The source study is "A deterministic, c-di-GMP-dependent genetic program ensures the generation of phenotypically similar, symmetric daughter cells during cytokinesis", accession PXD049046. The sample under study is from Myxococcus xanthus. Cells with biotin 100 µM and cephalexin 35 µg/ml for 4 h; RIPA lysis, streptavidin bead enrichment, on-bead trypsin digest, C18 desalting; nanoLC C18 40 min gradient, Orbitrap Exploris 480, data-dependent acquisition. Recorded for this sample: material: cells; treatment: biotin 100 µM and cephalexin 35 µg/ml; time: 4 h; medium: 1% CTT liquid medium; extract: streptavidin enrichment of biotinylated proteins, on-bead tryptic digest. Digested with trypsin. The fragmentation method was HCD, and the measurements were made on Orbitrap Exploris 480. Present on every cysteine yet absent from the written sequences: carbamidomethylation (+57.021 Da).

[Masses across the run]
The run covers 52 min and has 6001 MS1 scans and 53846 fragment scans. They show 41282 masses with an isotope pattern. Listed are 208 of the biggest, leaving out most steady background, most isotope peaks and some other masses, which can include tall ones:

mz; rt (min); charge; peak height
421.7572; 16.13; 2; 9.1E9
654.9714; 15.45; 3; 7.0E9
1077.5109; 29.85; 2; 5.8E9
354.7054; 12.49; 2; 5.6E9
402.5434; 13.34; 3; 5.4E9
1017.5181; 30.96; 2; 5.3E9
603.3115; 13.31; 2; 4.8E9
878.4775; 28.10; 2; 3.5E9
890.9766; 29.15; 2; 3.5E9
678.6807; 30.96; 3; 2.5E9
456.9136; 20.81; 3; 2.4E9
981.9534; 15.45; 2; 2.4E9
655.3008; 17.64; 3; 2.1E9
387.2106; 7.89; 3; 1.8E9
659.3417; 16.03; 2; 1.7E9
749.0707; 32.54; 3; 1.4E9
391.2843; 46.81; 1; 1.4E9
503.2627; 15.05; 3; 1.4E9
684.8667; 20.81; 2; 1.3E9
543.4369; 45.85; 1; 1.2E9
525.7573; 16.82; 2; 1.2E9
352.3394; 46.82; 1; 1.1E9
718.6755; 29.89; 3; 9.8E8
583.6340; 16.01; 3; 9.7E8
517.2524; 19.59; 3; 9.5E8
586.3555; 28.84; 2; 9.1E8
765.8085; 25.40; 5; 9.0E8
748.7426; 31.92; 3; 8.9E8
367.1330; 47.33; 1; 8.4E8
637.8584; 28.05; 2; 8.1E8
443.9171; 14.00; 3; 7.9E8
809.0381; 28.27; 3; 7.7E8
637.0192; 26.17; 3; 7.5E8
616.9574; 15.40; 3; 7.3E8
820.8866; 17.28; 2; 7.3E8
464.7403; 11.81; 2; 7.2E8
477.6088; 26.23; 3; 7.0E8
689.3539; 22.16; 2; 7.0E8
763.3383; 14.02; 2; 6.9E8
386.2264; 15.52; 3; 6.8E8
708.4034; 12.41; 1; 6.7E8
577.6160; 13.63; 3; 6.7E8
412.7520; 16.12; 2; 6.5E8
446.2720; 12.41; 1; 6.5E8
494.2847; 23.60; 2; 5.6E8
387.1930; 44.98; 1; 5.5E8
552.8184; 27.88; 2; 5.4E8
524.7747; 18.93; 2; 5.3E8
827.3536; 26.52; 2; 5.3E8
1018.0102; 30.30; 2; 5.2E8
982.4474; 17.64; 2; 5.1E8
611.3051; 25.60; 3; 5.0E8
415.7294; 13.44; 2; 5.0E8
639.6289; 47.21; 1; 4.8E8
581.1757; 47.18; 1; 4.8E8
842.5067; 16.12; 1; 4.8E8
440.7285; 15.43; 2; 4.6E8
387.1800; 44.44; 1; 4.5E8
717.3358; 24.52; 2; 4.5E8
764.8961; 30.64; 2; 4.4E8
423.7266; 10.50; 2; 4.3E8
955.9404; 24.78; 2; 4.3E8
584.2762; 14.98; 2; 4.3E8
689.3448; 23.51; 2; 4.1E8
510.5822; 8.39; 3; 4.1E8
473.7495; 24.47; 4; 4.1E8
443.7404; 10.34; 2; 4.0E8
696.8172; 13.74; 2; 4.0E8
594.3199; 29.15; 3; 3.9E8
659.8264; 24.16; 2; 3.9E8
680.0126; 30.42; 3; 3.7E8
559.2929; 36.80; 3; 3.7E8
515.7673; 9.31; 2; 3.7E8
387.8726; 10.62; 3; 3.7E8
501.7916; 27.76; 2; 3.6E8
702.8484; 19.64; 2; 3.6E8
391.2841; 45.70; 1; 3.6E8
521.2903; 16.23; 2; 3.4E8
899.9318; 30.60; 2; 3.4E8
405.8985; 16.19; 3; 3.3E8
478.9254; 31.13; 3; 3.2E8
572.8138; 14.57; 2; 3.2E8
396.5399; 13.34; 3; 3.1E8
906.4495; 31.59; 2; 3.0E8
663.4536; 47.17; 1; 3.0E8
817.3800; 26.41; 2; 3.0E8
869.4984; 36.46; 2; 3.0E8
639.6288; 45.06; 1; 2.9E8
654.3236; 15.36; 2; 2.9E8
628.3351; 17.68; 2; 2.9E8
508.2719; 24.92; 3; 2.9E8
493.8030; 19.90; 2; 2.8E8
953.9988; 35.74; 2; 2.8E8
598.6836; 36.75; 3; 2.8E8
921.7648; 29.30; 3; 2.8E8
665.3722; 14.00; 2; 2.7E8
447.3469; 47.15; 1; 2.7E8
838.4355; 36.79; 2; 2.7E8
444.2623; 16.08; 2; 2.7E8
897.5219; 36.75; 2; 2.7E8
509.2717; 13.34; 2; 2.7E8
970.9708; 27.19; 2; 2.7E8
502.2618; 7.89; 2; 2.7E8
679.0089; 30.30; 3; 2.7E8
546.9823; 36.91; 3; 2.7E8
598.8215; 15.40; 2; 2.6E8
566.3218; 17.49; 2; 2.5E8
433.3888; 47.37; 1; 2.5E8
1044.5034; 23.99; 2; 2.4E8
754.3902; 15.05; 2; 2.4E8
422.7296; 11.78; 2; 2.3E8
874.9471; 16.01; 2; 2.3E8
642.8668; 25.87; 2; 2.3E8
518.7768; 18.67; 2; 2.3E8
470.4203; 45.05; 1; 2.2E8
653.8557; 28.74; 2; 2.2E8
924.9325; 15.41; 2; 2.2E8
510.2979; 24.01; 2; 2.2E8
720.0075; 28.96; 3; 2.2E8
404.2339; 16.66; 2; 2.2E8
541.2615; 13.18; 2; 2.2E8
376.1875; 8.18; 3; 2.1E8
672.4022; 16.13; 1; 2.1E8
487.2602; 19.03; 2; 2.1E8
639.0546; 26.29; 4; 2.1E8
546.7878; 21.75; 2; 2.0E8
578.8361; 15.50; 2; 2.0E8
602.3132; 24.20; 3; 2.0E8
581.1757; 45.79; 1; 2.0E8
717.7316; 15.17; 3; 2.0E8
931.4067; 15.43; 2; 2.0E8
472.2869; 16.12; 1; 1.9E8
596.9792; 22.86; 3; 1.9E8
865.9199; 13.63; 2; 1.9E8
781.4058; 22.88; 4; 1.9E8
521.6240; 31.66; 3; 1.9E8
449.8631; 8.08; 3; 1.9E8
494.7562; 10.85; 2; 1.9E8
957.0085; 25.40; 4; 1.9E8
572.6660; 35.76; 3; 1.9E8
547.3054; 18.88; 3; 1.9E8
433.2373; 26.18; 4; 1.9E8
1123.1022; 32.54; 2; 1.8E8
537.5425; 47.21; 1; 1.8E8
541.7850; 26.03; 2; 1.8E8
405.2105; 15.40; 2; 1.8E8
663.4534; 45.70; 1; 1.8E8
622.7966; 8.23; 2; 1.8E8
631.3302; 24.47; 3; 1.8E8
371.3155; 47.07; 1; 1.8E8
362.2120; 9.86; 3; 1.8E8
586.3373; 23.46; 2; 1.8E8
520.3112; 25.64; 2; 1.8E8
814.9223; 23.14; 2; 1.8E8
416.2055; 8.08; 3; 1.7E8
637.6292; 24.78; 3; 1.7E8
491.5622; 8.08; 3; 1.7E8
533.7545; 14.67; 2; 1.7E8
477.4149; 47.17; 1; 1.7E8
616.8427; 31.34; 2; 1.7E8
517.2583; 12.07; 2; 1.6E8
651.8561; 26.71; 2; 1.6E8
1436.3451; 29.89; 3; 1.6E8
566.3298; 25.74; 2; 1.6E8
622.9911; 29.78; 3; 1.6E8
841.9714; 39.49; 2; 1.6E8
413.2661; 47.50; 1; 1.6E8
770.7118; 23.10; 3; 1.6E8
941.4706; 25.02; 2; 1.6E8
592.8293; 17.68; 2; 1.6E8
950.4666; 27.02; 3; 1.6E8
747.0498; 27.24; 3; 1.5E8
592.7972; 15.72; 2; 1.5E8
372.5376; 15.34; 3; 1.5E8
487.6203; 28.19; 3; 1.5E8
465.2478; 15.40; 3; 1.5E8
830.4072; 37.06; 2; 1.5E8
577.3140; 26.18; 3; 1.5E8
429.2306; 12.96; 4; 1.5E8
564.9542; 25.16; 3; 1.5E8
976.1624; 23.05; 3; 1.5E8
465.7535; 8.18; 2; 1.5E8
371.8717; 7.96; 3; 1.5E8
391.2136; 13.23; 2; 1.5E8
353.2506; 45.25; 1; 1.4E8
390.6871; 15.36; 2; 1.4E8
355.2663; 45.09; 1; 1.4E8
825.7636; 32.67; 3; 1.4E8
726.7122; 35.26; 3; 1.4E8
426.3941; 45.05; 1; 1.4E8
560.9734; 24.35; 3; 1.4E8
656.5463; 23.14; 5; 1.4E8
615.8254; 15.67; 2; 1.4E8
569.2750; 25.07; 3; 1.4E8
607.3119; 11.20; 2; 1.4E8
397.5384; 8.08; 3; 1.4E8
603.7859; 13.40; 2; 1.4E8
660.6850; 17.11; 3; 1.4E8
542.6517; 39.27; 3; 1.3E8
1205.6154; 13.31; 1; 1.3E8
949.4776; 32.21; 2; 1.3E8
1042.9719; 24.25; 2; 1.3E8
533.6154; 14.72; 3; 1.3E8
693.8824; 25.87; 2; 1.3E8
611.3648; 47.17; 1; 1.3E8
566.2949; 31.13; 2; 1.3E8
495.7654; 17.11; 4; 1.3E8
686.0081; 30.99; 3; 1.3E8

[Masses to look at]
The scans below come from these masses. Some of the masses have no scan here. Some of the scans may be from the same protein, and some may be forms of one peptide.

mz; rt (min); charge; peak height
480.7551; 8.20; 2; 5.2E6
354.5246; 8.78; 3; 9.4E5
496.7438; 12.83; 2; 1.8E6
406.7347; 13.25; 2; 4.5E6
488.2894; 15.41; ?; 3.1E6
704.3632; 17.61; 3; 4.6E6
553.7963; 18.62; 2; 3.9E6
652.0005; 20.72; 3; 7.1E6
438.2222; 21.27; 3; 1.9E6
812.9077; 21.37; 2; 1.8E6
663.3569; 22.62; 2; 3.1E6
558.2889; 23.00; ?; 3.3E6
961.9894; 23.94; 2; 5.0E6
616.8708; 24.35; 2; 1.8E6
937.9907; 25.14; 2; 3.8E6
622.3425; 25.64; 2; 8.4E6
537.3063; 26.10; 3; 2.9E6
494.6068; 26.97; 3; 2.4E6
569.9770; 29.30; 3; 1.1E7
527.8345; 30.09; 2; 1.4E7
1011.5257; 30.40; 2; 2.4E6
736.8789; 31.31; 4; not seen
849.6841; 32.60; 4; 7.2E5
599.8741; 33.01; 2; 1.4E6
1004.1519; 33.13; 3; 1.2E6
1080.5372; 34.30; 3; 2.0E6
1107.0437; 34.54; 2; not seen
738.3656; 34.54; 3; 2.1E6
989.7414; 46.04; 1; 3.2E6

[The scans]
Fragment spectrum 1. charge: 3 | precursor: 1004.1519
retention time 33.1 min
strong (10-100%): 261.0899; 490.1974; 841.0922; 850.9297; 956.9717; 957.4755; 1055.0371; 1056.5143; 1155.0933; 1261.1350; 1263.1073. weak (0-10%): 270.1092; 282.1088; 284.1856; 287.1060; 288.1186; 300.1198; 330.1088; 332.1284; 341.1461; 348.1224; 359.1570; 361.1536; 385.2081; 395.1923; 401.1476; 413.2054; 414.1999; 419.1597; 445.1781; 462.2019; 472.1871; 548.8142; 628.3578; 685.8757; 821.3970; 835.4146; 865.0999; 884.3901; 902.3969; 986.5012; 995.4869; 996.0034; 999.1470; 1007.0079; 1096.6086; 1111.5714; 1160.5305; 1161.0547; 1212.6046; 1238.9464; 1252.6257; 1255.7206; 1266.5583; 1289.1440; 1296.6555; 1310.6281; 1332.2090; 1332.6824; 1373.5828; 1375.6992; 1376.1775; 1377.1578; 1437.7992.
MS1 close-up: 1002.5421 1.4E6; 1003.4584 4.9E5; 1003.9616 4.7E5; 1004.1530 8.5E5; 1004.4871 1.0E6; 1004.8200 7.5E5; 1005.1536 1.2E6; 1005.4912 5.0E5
Possible peptides: {"MESAAPDSLPVPDASGDDLRAVEELAQAR": "90%"}
Source protein: AAA family ATPase (BHS09_33130, A0A4Y6C0X4)
Matched peaks: b2 (261.0899), int(ESA-H2O) (270.1092), int(PDS-H2O) (282.1088), int(ESA) (288.1186), int(PDS) (300.1198), b3-H2O (330.1088), b3 (348.1224), int(ESAA) (359.1570), b4-H2O (401.1476), int(PDSL) (413.2054), b4 (419.1597), a5 (462.2019), b5-H2O (472.1871), b5 (490.1974), y11++ (628.3578), y12++ (685.8757), y16++ (850.9297), b9-H2O (884.3901), b9 (902.3969), y18++ (956.9717), y18++ isotope (957.4755), y20++ (1055.0371), y21++ (1111.5714), y22++ (1155.0933), y23++ (1212.6046), y24-NH3++ (1252.6257), y11 (1255.7206), y24++ (1261.1350), y25++ (1296.6555), b26-NH3++ (1310.6281), y27++ (1375.6992)

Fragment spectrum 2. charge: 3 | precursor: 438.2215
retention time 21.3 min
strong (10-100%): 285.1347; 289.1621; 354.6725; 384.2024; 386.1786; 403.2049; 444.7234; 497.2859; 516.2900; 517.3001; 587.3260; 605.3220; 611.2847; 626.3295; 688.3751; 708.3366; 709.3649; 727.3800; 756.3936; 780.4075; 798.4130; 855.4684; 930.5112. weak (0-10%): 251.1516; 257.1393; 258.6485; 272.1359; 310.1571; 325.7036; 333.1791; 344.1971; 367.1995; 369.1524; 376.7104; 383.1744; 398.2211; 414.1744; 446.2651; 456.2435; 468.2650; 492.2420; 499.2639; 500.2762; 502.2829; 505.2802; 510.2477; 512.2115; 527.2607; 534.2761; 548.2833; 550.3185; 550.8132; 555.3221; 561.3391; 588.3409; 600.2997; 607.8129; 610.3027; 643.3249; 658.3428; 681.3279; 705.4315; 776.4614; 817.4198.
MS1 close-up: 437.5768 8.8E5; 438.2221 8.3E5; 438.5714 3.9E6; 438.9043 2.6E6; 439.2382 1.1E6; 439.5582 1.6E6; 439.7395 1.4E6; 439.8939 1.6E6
Possible peptides: {"IK[+226.0776]HPGEMFK": "40%"}
Source protein: Small ribosomal subunit protein bS1 (BHS09_18710, A0A4Y6CGN8), if the peptide is right
Matched peaks: y6++ (354.6725), b6++ (444.7234), b2 (468.2650), b7++ (510.2477), b3 (605.3220), y5 (611.2847), y6 (708.3366)

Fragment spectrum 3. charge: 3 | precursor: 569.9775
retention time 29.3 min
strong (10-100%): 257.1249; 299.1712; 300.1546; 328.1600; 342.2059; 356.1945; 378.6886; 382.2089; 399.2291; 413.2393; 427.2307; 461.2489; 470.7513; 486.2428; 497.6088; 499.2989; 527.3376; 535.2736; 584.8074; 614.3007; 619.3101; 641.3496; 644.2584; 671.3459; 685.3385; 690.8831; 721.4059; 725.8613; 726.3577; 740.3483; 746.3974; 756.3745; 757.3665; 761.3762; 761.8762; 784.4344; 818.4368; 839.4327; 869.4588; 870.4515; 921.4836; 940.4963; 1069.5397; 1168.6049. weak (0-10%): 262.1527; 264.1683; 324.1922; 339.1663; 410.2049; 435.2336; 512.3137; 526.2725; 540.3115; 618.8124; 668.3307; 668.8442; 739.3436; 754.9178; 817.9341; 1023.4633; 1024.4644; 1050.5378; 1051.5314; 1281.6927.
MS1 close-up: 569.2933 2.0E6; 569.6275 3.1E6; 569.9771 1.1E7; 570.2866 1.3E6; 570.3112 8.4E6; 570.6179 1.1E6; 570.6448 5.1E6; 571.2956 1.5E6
Possible peptides: {"AGAQVIVEALAAQSHSR": "99%"}
Source protein: Transporter (MXAN_6785, Q1CXH1)
Matched peaks: int(GAQ) (257.1249), y2 (262.1527), int(AQV) (299.1712), int(VEA) (300.1546), b4 (328.1600), int(GAQV) (356.1945), y7++ (378.6886), b5-NH3 (410.2049), int(IVEA) (413.2393), b5 (427.2307), y8++ (435.2336), y9++ (470.7513), y4 (486.2428), y10-H2O++ (526.2725), y10++ (535.2736), b6 (540.3115), y11++ (584.8074), y5 (614.3007), y12++ (641.3496), y6 (685.3385), y13++ (690.8831), y7-NH3 (739.3436), y14-NH3++ (746.3974), y14++ (754.9178), y7 (756.3745), y8 (869.4588), y9 (940.4963), y10-H2O (1051.5314), y10 (1069.5397), y11 (1168.6049), y12 (1281.6927)
Probably co-isolated: ALADVWEHLGDPVQR [z=3] - y4 (499.2989), y6 (671.3459), y7 (784.4344), y9 (1050.5378)

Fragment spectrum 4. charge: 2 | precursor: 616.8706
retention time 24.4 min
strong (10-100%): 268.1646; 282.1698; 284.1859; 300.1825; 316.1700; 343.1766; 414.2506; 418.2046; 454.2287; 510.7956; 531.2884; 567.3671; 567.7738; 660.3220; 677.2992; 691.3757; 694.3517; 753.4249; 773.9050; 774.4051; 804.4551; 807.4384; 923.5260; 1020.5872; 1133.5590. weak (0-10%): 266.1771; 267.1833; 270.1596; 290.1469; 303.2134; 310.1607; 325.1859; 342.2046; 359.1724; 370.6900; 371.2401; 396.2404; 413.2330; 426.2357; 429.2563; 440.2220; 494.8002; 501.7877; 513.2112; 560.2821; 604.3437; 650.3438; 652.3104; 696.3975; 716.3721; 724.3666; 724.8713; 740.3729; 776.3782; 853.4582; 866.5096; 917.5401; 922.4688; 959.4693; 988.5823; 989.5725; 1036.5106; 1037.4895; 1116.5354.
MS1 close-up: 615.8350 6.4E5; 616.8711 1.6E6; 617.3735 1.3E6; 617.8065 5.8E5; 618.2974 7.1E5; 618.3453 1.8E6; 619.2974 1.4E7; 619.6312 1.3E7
Possible peptides: {"VLPGLGEPVPVR": "99%"}
Source protein: Transporter (MXAN_6785, Q1CXH1)
Matched peaks: int(LPG) (268.1646), int(PGLG) (325.1859), y3 (371.2401), int(PGLGE) (454.2287), y10-H2O++ (501.7877), y10++ (510.7956), y5 (567.3671), y6 (696.3975), y7 (753.4249), y8 (866.5096), y9 (923.5260), y10 (1020.5872)

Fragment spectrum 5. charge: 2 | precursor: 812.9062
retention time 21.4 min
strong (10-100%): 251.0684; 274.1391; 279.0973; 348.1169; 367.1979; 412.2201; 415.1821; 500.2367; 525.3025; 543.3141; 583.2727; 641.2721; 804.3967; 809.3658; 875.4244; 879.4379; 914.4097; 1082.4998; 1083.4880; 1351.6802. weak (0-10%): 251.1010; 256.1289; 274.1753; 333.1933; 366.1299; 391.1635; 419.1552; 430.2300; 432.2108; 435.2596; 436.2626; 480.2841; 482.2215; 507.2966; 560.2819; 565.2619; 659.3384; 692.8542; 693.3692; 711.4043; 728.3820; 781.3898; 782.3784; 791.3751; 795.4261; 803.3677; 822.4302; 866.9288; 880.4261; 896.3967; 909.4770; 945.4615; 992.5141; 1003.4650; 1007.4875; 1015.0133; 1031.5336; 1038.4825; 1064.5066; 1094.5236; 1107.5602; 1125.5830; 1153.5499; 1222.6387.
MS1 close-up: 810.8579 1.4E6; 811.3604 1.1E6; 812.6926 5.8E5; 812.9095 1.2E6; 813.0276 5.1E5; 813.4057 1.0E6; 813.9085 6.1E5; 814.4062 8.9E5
Possible peptides: {"SLLTGAPAPTSEPEPTG": "90%"}
Source protein: Transporter (MXAN_6785, Q1CXH1)
Matched peaks: y3-H2O (256.1289), y3 (274.1391), int(PAPT) (367.1979), int(PTSE) (415.1821), y5-H2O (482.2215), y5 (500.2367), b6-H2O (525.3025), b6 (543.3141), int(PAPTSE) (583.2727), b8 (711.4043), prec-NH3++ (804.3967), y9-H2O (896.3967), y9 (914.4097), y11-H2O (1064.5066), y11 (1082.4998), b12-H2O (1107.5602), b12 (1125.5830), y12 (1153.5499), b13 (1222.6387), b14 (1351.6802)

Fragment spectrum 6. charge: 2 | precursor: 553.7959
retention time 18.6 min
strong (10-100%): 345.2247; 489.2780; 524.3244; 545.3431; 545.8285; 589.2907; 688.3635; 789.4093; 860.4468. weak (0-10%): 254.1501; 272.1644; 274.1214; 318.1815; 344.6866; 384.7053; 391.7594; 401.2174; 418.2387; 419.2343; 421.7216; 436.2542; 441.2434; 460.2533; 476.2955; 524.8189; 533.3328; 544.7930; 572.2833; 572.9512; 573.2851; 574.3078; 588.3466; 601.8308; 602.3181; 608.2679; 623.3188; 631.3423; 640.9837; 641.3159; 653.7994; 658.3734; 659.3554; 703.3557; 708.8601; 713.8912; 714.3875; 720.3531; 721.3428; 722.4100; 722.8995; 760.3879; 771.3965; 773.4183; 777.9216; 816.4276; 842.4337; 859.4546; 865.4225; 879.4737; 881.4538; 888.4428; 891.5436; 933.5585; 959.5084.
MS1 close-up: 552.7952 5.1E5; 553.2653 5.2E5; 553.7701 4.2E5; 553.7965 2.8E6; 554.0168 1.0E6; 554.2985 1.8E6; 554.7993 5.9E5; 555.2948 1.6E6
Possible peptides: {"FVATVEDVRA": "99%"}
Source protein: AAA family ATPase (BHS09_33130, A0A4Y6C0X4)
Matched peaks: b3 (318.1815), y6++ (344.6866), y3 (345.2247), b4-H2O (401.2174), b4 (419.2343), y8-H2O++ (421.7216), y4 (460.2533), prec-H2O++ (544.7930), y5 (589.2907), y6 (688.3635), y7-H2O (771.3965), y7 (789.4093), y8-H2O (842.4337), y8 (860.4468), y9 (959.5084)

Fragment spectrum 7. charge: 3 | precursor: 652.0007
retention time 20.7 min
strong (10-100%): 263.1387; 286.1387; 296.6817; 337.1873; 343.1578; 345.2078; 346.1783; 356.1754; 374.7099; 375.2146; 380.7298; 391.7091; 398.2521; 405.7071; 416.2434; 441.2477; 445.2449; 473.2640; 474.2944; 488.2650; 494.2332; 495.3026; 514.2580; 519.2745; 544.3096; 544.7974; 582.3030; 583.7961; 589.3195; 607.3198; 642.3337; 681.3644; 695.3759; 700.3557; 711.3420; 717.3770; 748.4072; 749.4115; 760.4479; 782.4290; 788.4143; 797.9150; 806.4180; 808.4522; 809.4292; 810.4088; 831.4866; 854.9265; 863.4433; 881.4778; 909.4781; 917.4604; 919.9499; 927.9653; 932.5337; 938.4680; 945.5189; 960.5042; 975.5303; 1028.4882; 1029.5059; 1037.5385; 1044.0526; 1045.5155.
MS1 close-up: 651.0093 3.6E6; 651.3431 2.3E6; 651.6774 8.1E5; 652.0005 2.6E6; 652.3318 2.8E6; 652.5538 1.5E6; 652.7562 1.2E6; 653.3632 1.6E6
Possible peptides: {"VENPRDVVQEAQDVEVK": "99%"}
Source protein: Small ribosomal subunit protein bS1 (BHS09_18710, A0A4Y6CGN8)
Matched peaks: b3 (343.1578), b6++ (356.1754), b7++ (405.7071), y4 (474.2944), y9-H2O++ (514.2580), b9++ (519.2745), b10++ (583.7961), y5 (589.3195), y6-NH3 (700.3557), b6 (711.3420), y6 (717.3770), y7 (788.4143), y14-NH3++ (797.9150), y14++ (806.4180), b7 (810.4088), y15++ (863.4433), b8 (909.4781), y8 (917.4604), y16++ (927.9653), y9-NH3 (1028.4882), b9 (1037.5385), y9 (1045.5155)

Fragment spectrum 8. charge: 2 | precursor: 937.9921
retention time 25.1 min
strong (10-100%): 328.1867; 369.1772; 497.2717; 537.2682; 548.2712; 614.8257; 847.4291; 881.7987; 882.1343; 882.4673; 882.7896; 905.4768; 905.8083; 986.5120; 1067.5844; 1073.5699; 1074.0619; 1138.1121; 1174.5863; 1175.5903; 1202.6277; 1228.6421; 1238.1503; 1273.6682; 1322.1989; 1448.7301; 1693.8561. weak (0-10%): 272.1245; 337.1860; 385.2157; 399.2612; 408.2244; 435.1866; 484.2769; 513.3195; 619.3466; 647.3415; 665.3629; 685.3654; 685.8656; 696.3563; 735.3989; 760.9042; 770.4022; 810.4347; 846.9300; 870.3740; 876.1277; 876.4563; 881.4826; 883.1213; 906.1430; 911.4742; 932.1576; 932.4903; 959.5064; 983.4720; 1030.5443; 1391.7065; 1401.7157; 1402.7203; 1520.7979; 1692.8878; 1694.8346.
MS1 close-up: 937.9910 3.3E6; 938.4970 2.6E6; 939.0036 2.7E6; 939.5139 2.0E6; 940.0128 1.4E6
Possible peptides: {"LVDVGYPTADEEVQIVK": "90%"}
Source protein: AAA family ATPase (BHS09_33130, A0A4Y6C0X4)
Matched peaks: b3 (328.1867), b5 (484.2769), y11++ (614.8257), a6 (619.3466), b6 (647.3415), y12++ (696.3563), y8 (959.5064), y9 (1030.5443), y11 (1228.6421), y12 (1391.7065), y13 (1448.7301)

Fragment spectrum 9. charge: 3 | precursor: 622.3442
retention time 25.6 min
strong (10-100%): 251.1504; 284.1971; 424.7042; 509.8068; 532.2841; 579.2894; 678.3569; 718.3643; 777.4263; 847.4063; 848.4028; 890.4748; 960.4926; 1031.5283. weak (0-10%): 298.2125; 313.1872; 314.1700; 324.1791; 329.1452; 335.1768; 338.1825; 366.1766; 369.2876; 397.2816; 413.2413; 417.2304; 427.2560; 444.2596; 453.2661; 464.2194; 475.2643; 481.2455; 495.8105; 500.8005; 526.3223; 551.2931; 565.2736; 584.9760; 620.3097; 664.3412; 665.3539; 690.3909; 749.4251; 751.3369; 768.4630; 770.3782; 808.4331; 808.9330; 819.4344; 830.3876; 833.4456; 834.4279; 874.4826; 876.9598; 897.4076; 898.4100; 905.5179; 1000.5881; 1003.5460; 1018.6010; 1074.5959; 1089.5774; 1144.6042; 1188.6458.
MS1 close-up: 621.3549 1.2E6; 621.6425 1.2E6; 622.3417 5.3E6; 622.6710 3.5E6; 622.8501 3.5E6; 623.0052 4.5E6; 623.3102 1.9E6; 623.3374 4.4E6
Possible peptides: no reliable match

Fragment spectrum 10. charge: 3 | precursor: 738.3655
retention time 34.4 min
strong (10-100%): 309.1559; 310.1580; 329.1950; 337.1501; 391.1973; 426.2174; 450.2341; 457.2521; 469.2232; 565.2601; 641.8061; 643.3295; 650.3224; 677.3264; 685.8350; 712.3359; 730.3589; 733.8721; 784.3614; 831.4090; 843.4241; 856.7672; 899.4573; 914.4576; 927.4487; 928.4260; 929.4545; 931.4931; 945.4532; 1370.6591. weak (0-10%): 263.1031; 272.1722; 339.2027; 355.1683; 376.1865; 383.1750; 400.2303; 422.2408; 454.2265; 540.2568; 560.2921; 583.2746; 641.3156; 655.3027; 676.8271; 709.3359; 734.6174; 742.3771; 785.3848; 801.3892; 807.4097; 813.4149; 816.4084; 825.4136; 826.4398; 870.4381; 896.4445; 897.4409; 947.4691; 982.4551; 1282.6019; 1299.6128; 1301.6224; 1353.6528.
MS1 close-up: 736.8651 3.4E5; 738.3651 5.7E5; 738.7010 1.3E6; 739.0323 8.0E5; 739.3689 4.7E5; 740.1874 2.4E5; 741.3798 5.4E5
Possible peptides: {"EPGALDFIAK[+226.0776]NTSWGAGPR": "90%"}
Source protein: AAA family ATPase (BHS09_33130, A0A4Y6C0X4)
Matched peaks: int(DF) (263.1031), y2 (272.1722), y3 (329.1950), b4-H2O (337.1501), int(PGAL) (339.2027), b4 (355.1683), int(LDF) (376.1865), y4 (400.2303), int(AK[+226.0776]) (426.2174), b5-H2O (450.2341), int(PGALD) (454.2265), y5 (457.2521), int(K[+226.0776]N) (469.2232), int(AK[+226.0776]N) (540.2568), b6-H2O (565.2601), b6 (583.2746), y10-H2O++ (641.3156), y10-NH3++ (641.8061), y6 (643.3295), y10++ (650.3224), y11-H2O++ (676.8271), y11-NH3++ (677.3264), y11++ (685.8350), b7-H2O (712.3359), y7 (730.3589), y12-NH3++ (733.8721), b12++ (742.3771), y13-NH3++ (807.4097), b8-H2O (825.4136), y8 (831.4090), b8 (843.4241), b9-H2O (896.4445), b9-H2O isotope (897.4409), b9 (914.4576), y9-H2O (927.4487), y9-NH3 (928.4260), y9 (945.4532), y10-NH3 (1282.6019), y10 (1299.6128), y11-NH3 (1353.6528), y11 (1370.6591)

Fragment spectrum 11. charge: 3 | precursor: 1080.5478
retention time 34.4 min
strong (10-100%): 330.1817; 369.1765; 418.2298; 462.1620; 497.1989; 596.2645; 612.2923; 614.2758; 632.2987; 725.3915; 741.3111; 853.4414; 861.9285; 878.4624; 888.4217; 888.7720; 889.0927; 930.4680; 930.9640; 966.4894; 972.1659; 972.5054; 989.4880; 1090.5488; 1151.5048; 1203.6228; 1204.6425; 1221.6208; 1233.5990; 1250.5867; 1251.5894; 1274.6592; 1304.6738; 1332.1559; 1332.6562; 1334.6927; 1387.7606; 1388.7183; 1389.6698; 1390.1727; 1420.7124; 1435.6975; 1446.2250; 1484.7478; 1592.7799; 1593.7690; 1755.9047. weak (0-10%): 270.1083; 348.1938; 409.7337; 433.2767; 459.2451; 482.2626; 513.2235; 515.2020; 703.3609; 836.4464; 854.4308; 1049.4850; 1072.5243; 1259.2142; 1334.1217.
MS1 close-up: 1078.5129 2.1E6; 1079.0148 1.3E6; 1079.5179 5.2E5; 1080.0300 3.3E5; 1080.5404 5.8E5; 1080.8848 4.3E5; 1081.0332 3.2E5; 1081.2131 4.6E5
Possible peptides: {"GDSSVSVPSAQEVLQPGDVLALTGTQDAVEAAK": "90%"}
Source protein: Transporter (MXAN_6785, Q1CXH1)
Matched peaks: int(PGD) (270.1083), int(PGDV) (369.1765), y4 (418.2298), int(PGDVL) (482.2626), b6-H2O (515.2020), b7-H2O (614.2758), b7 (632.2987), y7 (703.3609), y18++ (878.4624), y10 (989.4880), y11-H2O (1072.5243), y11 (1090.5488), y12 (1203.6228), y13 (1274.6592), y26++ (1304.6738), y14 (1387.7606), y28-H2O++ (1388.7183), b15 (1484.7478), y18 (1755.9047)

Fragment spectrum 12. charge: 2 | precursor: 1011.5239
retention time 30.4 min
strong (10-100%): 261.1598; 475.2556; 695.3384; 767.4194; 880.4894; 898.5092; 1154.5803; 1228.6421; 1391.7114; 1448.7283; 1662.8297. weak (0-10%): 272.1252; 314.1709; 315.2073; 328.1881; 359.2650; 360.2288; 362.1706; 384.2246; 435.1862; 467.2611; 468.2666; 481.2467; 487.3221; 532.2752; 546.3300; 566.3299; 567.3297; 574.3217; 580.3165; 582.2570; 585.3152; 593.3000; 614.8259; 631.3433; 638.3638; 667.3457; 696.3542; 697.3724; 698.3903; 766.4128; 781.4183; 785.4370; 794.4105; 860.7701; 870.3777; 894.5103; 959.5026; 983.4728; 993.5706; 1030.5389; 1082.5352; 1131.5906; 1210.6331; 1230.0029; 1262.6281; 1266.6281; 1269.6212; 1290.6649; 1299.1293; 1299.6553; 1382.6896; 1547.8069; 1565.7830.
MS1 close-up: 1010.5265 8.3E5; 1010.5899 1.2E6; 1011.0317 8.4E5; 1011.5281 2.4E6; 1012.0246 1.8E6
Relative to scan 8, the neutral mass is about 147.06 Da heavier. Shared peaks include that scan's y8, y9, y11, y11++, y12, y12++ and y13. Moved by the same mass: scan 8's b3 to 475.2556 (b4 here), b5 to 631.3433 (b6 here), b6 to 794.4105 (b7 here).
Possible peptides: {"FLVDVGYPTADEEVQIVK": "99%"}
Source protein: AAA family ATPase (BHS09_33130, A0A4Y6C0X4)
Matched peaks: b2 (261.1598), int(DVG) (272.1252), int(VDV) (314.1709), int(LVD) (328.1881), y3 (359.2650), b3 (360.2288), int(YPT) (362.1706), int(DVGY) (435.1862), b4 (475.2556), y4 (487.3221), a5 (546.3300), b5 (574.3217), y11++ (614.8259), b6 (631.3433), y12++ (696.3542), a7 (766.4128), b7 (794.4105), y8 (959.5026), y9 (1030.5389), y10 (1131.5906), y11-H2O (1210.6331), y11 (1228.6421), y12 (1391.7114), y13 (1448.7283), y14 (1547.8069), y15 (1662.8297)

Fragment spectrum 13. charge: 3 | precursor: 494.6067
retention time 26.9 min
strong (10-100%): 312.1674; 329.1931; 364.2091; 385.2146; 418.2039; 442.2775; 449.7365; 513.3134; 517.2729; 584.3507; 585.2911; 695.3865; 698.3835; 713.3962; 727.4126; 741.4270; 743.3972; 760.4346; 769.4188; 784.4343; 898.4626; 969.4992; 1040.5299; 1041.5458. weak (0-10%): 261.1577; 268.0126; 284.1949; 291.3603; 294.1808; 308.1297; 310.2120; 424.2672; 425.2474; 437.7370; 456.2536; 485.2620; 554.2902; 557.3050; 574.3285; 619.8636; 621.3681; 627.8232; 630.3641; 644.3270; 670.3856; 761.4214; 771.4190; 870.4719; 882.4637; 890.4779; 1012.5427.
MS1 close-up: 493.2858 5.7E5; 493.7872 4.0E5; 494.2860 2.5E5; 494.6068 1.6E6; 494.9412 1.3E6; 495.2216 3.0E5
Possible peptides: {"RLGEELAEAALPGR": "99%"}
Source protein: Transporter (MXAN_6785, Q1CXH1)
Matched peaks: y3-NH3 (312.1674), y3 (329.1931), b7++ (385.2146), y4-H2O (424.2672), y4-NH3 (425.2474), y4 (442.2775), b8++ (449.7365), b4 (456.2536), y5 (513.3134), a5 (557.3050), y6 (584.3507), b5 (585.2911), a6 (670.3856), y7-H2O (695.3865), b6 (698.3835), y7 (713.3962), a7 (741.4270), b7 (769.4188), y8 (784.4343), a8 (870.4719), b8 (898.4626), b9 (969.4992), a10 (1012.5427), b10 (1040.5299)

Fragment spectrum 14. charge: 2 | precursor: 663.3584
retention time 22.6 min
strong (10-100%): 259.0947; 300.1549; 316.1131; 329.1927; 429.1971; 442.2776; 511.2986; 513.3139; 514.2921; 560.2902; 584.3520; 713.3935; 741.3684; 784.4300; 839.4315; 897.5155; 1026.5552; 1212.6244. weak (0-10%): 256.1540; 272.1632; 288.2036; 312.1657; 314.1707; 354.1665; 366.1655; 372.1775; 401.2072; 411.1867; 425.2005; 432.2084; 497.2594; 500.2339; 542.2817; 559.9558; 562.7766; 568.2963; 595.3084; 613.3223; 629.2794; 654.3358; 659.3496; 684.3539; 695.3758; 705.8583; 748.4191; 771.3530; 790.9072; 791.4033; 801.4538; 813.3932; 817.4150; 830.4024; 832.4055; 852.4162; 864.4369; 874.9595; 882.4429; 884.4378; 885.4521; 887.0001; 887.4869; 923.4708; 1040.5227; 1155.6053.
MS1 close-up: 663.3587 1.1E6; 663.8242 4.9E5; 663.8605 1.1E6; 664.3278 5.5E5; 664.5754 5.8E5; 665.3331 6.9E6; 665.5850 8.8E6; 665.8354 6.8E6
Compared with scan 13, this peptide measures about 156.10 Da lighter. The peaks in common include scan 13's y3, y4, y5, y6, y7 and y8. Moved by the same mass: that scan's b4 to 300.1549 (b3 here), b5 to 429.1971 (b4 here), b6 to 542.2817 (b5 here), b7 to 613.3223 (b6 here), b9 to 813.3932 (b8 here).
Possible peptides: {"LGEELAEAALPGR": "99%"}
Source protein: Transporter (MXAN_6785, Q1CXH1)
Matched peaks: int(EE) (259.0947), a3 (272.1632), b3 (300.1549), y3-NH3 (312.1657), int(ELA) (314.1707), int(GEE) (316.1131), y3 (329.1927), int(EEL-H2O) (354.1665), int(EEL) (372.1775), b4-H2O (411.1867), b4 (429.1971), y4 (442.2776), y5 (513.3139), b5 (542.2817), y6 (584.3520), b6-H2O (595.3084), b6 (613.3223), y7-H2O (695.3758), y7 (713.3935), y8 (784.4300), b8 (813.3932), b9 (884.4378), y9 (897.5155), y10 (1026.5552), y11 (1155.6053), y12 (1212.6244)

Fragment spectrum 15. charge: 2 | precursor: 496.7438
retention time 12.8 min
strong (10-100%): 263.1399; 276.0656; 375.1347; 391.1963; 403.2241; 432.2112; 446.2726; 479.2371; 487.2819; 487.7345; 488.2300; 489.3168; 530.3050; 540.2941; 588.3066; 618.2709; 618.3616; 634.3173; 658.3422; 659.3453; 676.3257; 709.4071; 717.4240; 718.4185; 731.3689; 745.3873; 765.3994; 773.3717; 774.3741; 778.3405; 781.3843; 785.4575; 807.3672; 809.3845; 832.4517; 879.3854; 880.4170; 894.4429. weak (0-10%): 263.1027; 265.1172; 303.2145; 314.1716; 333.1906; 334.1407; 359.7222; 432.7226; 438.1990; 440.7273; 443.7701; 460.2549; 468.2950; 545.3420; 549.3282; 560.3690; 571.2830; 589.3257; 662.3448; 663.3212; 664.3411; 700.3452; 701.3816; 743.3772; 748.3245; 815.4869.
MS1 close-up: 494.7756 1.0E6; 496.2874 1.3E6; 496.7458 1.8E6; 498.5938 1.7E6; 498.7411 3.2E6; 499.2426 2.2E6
Possible peptides: {"AFDEQNIR": "90%"}
Source protein: Transporter (MXAN_6785, Q1CXH1)
Matched peaks: b3 (334.1407), prec-H2O++ (487.7345), prec-NH3++ (488.2300), y4 (530.3050), y5 (659.3453), y6 (774.3741)

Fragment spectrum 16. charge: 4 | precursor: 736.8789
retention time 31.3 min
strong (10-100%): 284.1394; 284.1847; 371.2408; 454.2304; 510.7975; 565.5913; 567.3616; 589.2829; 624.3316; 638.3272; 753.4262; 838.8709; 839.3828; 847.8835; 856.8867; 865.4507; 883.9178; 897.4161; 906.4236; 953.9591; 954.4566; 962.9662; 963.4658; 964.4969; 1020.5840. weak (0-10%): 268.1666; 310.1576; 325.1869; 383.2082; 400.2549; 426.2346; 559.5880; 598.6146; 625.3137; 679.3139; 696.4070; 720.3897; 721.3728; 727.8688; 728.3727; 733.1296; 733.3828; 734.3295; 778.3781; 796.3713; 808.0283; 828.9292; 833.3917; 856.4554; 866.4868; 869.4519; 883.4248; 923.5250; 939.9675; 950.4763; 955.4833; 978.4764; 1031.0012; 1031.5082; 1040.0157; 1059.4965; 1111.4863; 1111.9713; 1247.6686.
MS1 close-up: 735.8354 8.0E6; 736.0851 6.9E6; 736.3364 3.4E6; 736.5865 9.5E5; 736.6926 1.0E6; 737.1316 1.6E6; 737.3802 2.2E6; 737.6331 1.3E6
Possible peptides: {"EPGADEHALDHVSK[+226.0776]VLPGLGEPVPVR": "30%"}
Source protein: Transporter (MXAN_6785, Q1CXH1), if the peptide is right
Matched peaks: int(LPG) (268.1666), y5++ (284.1847), int(PGLG) (325.1869), y3 (371.2408), int(PGLGE) (454.2304), y10++ (510.7975), y5 (567.3616), y6 (696.4070), y7 (753.4262), b14-H2O++ (847.8835), b14++ (856.8867), b15-H2O++ (897.4161), b15++ (906.4236), y9 (923.5250), b16-H2O++ (953.9591), b16-NH3++ (954.4566), b16++ (962.9662), b16++ isotope (963.4658), y10 (1020.5840), b18-H2O++ (1031.0012), b18-H2O++ isotope (1031.5082)

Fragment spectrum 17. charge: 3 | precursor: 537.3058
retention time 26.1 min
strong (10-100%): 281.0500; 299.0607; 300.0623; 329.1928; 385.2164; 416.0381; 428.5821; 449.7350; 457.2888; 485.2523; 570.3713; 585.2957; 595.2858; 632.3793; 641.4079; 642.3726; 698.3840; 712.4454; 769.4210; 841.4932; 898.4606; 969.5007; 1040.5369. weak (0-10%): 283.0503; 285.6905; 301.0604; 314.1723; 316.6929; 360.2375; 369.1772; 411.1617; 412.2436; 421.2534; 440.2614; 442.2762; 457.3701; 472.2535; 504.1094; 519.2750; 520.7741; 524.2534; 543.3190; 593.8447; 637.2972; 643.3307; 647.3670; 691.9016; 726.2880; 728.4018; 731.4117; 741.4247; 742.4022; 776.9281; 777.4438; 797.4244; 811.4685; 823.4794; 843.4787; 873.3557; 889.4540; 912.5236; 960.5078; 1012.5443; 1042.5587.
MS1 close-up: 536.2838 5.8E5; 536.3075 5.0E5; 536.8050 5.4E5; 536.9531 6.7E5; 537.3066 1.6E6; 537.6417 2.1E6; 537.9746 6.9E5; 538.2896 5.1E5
Against scan 13, the neutral mass is about 128.10 Da heavier. The peaks in common include that scan's b5, b6, b7, b7++, b8, b8++, b9 and b10. Shifted by that mass: that scan's y3 to 457.2888 (y4 here), y4 to 570.3713 (y5 here), y5 to 641.4079 (y6 here), y6 to 712.4454 (y7 here), y7 to 841.4932 (y8 here).
Possible peptides: {"RLGEELAEAALPGRK": "99%"}
Source protein: Transporter (MXAN_6785, Q1CXH1)
Matched peaks: y5++ (285.6905), int(ELA) (314.1723), y3 (360.2375), b7++ (385.2164), y8-H2O++ (412.2436), y8++ (421.2534), y4-NH3 (440.2614), b8++ (449.7350), y4 (457.2888), b9++ (485.2523), b10++ (520.7741), y5 (570.3713), b5 (585.2957), y6 (641.4079), b6 (698.3840), y7 (712.4454), a7 (741.4247), b7 (769.4210), y8-H2O (823.4794), y8 (841.4932), b8 (898.4606), y9 (912.5236), b9 (969.5007), a10 (1012.5443), b10 (1040.5369)

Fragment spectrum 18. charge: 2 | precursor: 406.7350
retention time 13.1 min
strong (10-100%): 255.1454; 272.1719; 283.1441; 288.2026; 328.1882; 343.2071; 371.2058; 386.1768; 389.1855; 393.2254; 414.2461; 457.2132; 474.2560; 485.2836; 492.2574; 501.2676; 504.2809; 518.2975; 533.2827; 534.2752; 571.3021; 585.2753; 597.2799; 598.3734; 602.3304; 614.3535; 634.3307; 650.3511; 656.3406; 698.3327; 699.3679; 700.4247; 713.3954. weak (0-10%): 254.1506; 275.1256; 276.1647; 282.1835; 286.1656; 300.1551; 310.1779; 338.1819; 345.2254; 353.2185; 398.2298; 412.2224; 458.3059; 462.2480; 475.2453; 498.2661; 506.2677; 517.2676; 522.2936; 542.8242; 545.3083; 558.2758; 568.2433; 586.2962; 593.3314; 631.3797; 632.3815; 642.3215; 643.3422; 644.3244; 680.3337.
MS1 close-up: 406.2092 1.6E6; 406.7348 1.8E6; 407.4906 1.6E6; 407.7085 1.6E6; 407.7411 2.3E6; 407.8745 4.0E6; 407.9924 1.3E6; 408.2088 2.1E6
Possible peptides: {"VDLAAAPR": "99%"}
Source protein: Transporter (MXAN_6785, Q1CXH1)
Matched peaks: y2-NH3 (255.1454), y2 (272.1719), int(DLA) (300.1551), b3-H2O (310.1779), b3 (328.1882), y3 (343.2071), y4 (414.2461), y5 (485.2836), y6 (598.3734), y7 (713.3954)
Probably co-isolated: RNDAQITELR [z=3] - y2 (288.2026), b3 (386.1768), b4 (457.2132), y4 (518.2975), b5 (585.2753), y5 (631.3797)

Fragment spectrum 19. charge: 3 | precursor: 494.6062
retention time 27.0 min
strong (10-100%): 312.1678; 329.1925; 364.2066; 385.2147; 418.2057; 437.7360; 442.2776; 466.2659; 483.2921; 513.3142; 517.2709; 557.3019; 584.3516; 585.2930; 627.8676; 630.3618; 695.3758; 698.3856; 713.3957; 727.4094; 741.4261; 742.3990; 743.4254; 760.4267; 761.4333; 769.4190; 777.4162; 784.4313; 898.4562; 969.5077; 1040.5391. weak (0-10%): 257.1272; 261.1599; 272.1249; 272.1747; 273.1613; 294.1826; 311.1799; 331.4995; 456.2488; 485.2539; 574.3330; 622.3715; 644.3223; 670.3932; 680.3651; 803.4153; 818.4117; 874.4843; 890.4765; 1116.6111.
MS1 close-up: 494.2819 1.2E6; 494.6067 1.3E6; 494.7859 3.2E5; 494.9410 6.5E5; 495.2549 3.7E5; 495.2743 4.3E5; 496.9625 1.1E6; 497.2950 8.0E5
The same precursor as scan 13 and at about the same time. The peaks in common include scan 13's b9, b10, y3, y4, y5, y6, y7 and y8.
Possible peptides: {"RLGEELAEAALPGR": "99%"}
Source protein: Transporter (MXAN_6785, Q1CXH1)
Matched peaks: int(AEA) (272.1249), y3-H2O (311.1799), y3-NH3 (312.1678), y3 (329.1925), b7++ (385.2147), y4 (442.2776), b9++ (485.2539), y5 (513.3142), a5 (557.3019), y6 (584.3516), b5 (585.2930), a6 (670.3932), b6-H2O (680.3651), y7-H2O (695.3758), b6 (698.3856), y7 (713.3957), a7 (741.4261), b7 (769.4190), y8 (784.4313), b8 (898.4562), b9 (969.5077), b10 (1040.5391)

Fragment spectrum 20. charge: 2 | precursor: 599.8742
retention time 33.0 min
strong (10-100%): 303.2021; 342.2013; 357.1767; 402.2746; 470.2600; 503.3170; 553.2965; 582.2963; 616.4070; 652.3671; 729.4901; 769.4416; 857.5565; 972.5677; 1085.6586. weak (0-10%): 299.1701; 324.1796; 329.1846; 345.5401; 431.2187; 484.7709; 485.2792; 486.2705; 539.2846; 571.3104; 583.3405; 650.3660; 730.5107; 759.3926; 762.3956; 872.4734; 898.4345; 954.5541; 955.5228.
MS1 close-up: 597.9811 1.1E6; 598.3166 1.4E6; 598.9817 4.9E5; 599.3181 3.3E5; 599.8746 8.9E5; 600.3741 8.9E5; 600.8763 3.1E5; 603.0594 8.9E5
Possible peptides: {"LIDQLLTVVKG": "99%"}
Source protein: AAA family ATPase (BHS09_33130, A0A4Y6C0X4)
Matched peaks: y3 (303.2021), b3 (342.2013), int(IDQ) (357.1767), y4 (402.2746), b4 (470.2600), y5 (503.3170), b5 (583.3405), y6 (616.4070), y7 (729.4901), y8 (857.5565), y9-H2O (954.5541), y9 (972.5677), y10 (1085.6586)

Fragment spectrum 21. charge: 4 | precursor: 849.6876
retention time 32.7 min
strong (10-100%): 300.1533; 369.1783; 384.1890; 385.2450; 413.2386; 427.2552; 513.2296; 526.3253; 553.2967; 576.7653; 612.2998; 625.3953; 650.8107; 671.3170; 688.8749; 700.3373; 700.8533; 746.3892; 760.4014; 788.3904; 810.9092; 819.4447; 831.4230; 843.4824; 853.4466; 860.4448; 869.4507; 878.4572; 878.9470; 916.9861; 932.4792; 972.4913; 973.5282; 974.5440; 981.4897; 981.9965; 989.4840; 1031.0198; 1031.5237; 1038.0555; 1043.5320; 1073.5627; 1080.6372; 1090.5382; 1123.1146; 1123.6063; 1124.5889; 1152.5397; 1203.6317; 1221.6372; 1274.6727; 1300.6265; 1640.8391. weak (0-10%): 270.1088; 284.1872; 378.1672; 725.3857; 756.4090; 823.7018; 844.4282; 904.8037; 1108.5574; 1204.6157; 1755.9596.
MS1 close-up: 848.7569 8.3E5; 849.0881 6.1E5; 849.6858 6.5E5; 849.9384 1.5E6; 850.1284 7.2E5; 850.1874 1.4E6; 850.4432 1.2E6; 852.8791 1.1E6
Relative to scan 11, the neutral mass is about 156.10 Da heavier. Shared peaks include that scan's y10, y11, y12, y13 and y18++. Shifted by that mass: scan 11's b7 to 788.3904 (b8 here), b15 to 1640.8391 (b16 here).
Possible peptides: {"RGDSSVSVPSAQEVLQPGDVLALTGTQDAVEAAK": "90%"}
Source protein: Transporter (MXAN_6785, Q1CXH1)
Matched peaks: int(PGD) (270.1088), int(PGDV) (369.1783), int(PSAQ) (384.1890), int(PSAQEV) (612.2998), b13++ (650.8107), b7-H2O (671.3170), b14++ (700.3373), a8 (760.4014), b8 (788.3904), y8 (831.4230), b17-H2O++ (860.4448), b17++ (869.4507), y18++ (878.4572), y9 (932.4792), b10 (972.4913), y10 (989.4840), b11 (1043.5320), y11 (1090.5382), y12 (1203.6317), y13 (1274.6727), b13 (1300.6265), b16 (1640.8391), y18 (1755.9596)

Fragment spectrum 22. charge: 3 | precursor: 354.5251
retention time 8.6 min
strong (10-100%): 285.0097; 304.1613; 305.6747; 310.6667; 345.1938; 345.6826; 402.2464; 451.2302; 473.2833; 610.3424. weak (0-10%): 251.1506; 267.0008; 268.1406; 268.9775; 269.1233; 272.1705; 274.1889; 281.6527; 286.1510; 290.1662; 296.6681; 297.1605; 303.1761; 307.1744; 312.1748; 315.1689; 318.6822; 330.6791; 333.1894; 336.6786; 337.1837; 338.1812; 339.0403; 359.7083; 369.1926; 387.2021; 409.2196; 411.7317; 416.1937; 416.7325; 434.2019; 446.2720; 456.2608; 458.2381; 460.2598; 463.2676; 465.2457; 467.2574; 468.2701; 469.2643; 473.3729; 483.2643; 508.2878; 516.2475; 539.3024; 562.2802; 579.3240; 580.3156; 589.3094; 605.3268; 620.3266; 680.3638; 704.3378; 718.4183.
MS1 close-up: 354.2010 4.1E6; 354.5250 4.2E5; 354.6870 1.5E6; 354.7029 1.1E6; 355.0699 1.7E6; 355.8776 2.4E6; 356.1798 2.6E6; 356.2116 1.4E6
Possible peptides: {"GATNLHGHVR": "90%"}
Source protein: Transporter (MXAN_6785, Q1CXH1)
Matched peaks: y2 (274.1889), y6++ (359.7083), y7++ (416.7325), y8++ (467.2574), y4 (468.2701), y5 (605.3268), y6 (718.4183)

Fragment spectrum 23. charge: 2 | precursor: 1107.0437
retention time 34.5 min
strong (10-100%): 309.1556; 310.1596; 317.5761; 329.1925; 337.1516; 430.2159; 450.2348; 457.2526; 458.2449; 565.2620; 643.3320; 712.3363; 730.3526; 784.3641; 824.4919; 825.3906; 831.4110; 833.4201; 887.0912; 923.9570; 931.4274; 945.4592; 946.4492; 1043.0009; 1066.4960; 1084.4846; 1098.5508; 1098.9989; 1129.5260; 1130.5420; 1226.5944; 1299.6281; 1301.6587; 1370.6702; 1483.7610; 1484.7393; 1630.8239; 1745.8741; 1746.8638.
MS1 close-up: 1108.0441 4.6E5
The same neutral mass as scan 10, in a different charge state and at about the same time. Shared peaks include scan 10's y3, y5, y6, y8, y9, y10 and y11.
Possible peptides: {"EPGALDFIAK[+226.0776]NTSWGAGPR": "90%"}
Source protein: AAA family ATPase (BHS09_33130, A0A4Y6C0X4)
Matched peaks: y3 (329.1925), b4-H2O (337.1516), b5-H2O (450.2348), y5 (457.2526), b6-H2O (565.2620), y6 (643.3320), b7-H2O (712.3363), b7 (730.3526), y8 (831.4110), y9 (945.4592), prec-NH3++ (1098.5508), y10 (1299.6281), y11 (1370.6702), y12 (1483.7610), y13 (1630.8239), y14 (1745.8741), y14 isotope (1746.8638)

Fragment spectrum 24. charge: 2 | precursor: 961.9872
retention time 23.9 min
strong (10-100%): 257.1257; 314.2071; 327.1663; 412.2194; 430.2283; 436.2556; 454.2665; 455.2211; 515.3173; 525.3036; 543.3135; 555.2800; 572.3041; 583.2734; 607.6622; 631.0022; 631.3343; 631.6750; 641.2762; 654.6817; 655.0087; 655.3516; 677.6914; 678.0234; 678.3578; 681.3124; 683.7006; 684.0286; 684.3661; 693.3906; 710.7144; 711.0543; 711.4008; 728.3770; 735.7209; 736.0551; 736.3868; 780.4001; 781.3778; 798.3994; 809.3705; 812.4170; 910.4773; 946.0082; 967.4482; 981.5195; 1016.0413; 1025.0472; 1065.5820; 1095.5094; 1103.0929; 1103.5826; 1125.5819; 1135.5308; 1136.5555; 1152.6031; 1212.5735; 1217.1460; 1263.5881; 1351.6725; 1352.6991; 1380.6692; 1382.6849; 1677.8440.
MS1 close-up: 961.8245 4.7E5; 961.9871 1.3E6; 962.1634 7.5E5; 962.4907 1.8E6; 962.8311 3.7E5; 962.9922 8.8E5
Compared with scan 5, the neutral mass is about 298.16 Da heavier. Recurring here: that scan's b6, b8, b12 and b14. Moved by the same mass: scan 5's y3 to 572.3041 (y6 here), y5 to 798.3994 (y8 here), y9 to 1212.5735 (y12 here), y11 to 1380.6692 (y14 here).
Possible peptides: {"SLLTGAPAPTSEPEPTGAQV": "90%"}
Source protein: Transporter (MXAN_6785, Q1CXH1)
Matched peaks: int(GAQ) (257.1257), b3 (314.2071), int(TGAP) (327.1663), b5-H2O (454.2665), a6 (515.3173), b6-H2O (525.3036), b6 (543.3135), y6-NH3 (555.2800), y6 (572.3041), int(PAPTSE) (583.2734), int(PTSEPE) (641.2762), b8-H2O (693.3906), b8 (711.4008), y8-NH3 (781.3778), y8 (798.3994), b12 (1125.5819), y12 (1212.5735), b14 (1351.6725), y14 (1380.6692), b18 (1677.8440)

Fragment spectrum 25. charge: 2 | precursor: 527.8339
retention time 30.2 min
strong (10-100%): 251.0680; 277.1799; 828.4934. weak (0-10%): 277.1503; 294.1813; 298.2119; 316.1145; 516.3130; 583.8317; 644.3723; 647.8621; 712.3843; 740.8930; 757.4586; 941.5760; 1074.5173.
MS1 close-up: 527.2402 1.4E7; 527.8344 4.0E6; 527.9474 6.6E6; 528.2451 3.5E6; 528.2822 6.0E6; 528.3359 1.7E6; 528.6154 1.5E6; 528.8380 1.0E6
Possible peptides: {"ILALQELVR": "90%"}
Source protein: AAA family ATPase (BHS09_33130, A0A4Y6C0X4)
Matched peaks: b3 (298.2119), y4 (516.3130), y5 (644.3723), y6 (757.4586), y7 (828.4934), y8 (941.5760)

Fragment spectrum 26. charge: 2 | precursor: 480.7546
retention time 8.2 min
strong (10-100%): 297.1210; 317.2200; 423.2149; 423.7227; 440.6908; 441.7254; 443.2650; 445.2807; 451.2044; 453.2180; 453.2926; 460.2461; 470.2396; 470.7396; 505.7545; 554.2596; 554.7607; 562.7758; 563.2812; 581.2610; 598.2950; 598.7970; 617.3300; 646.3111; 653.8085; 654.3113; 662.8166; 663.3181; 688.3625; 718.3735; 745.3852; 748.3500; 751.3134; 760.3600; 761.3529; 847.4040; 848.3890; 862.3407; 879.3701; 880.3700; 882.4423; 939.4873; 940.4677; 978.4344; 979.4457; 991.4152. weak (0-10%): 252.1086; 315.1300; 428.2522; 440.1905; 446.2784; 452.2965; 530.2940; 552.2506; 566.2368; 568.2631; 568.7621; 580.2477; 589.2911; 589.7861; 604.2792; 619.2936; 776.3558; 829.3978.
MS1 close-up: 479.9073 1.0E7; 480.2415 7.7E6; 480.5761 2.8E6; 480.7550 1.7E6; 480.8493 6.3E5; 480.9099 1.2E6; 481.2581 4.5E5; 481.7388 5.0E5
Possible peptides: {"LETSSPAAGK": "90%"}
Source protein: Transporter (MXAN_6785, Q1CXH1)
Matched peaks: y5 (443.2650), y6 (530.2940), y7 (617.3300), y8 (718.3735), y9-H2O (829.3978), y9 (847.4040)
Probably co-isolated: IEANAGHGGADQVAK [z=3] - y3 (317.2200), y4 (445.2807), y7 (688.3625), y8 (745.3852), y9 (882.4423)

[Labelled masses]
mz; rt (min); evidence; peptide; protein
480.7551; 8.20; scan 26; LETSSPAAGK; Transporter (Q1CXH1)
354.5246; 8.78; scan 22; GATNLHGHVR; Transporter (Q1CXH1)
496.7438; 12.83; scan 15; AFDEQNIR; Transporter (Q1CXH1)
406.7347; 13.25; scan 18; VDLAAAPR; Transporter (Q1CXH1)
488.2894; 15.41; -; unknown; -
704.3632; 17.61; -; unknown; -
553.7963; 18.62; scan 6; FVATVEDVRA; AAA family ATPase (A0A4Y6C0X4)
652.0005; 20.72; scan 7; VENPRDVVQEAQDVEVK; Small ribosomal subunit protein bS1 (A0A4Y6CGN8)
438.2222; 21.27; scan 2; IK[+226.0776]HPGEMFK (only a guess); Small ribosomal subunit protein bS1 (A0A4Y6CGN8), if the peptide is right
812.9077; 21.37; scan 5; SLLTGAPAPTSEPEPTG; Transporter (Q1CXH1)
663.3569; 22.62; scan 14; LGEELAEAALPGR; Transporter (Q1CXH1)
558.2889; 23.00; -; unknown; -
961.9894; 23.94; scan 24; SLLTGAPAPTSEPEPTGAQV; Transporter (Q1CXH1)
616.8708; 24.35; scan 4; VLPGLGEPVPVR; Transporter (Q1CXH1)
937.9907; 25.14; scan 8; LVDVGYPTADEEVQIVK; AAA family ATPase (A0A4Y6C0X4)
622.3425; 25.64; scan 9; unknown; -
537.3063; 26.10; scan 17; RLGEELAEAALPGRK; Transporter (Q1CXH1)
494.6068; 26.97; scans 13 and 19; RLGEELAEAALPGR; Transporter (Q1CXH1)
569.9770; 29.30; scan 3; AGAQVIVEALAAQSHSR; Transporter (Q1CXH1)
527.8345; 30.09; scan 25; ILALQELVR; AAA family ATPase (A0A4Y6C0X4)
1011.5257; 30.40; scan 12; FLVDVGYPTADEEVQIVK; AAA family ATPase (A0A4Y6C0X4)
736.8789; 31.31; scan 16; EPGADEHALDHVSK[+226.0776]VLPGLGEPVPVR (only a guess); Transporter (Q1CXH1), if the peptide is right
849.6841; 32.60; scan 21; RGDSSVSVPSAQEVLQPGDVLALTGTQDAVEAAK; Transporter (Q1CXH1)
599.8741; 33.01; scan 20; LIDQLLTVVKG; AAA family ATPase (A0A4Y6C0X4)
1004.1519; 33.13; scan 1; MESAAPDSLPVPDASGDDLRAVEELAQAR; AAA family ATPase (A0A4Y6C0X4)
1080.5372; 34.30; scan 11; GDSSVSVPSAQEVLQPGDVLALTGTQDAVEAAK; Transporter (Q1CXH1)
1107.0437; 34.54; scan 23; EPGALDFIAK[+226.0776]NTSWGAGPR; AAA family ATPase (A0A4Y6C0X4)
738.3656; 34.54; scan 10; EPGALDFIAK[+226.0776]NTSWGAGPR; AAA family ATPase (A0A4Y6C0X4)
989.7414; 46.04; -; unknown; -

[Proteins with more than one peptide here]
- Scans 1, 6, 8, 10, 12, 20, 23 and 25: 7 peptides of AAA family ATPase (BHS09_33130, A0A4Y6C0X4). These scans cover residues 1-29, 193-210, 229-237, 260-278, 297-306 and 332-342 of its 342 residues.
- Scans 3, 4, 5, 11, 13, 14, 15, 17, 18, 19, 21, 22, 24 and 26: 13 peptides of Transporter (MXAN_6785, Q1CXH1). These scans cover residues 136-143, 489-503, 507-514, 564-590, 605-626 and 646-699 of its 699 residues. Scan 16 may belong here too.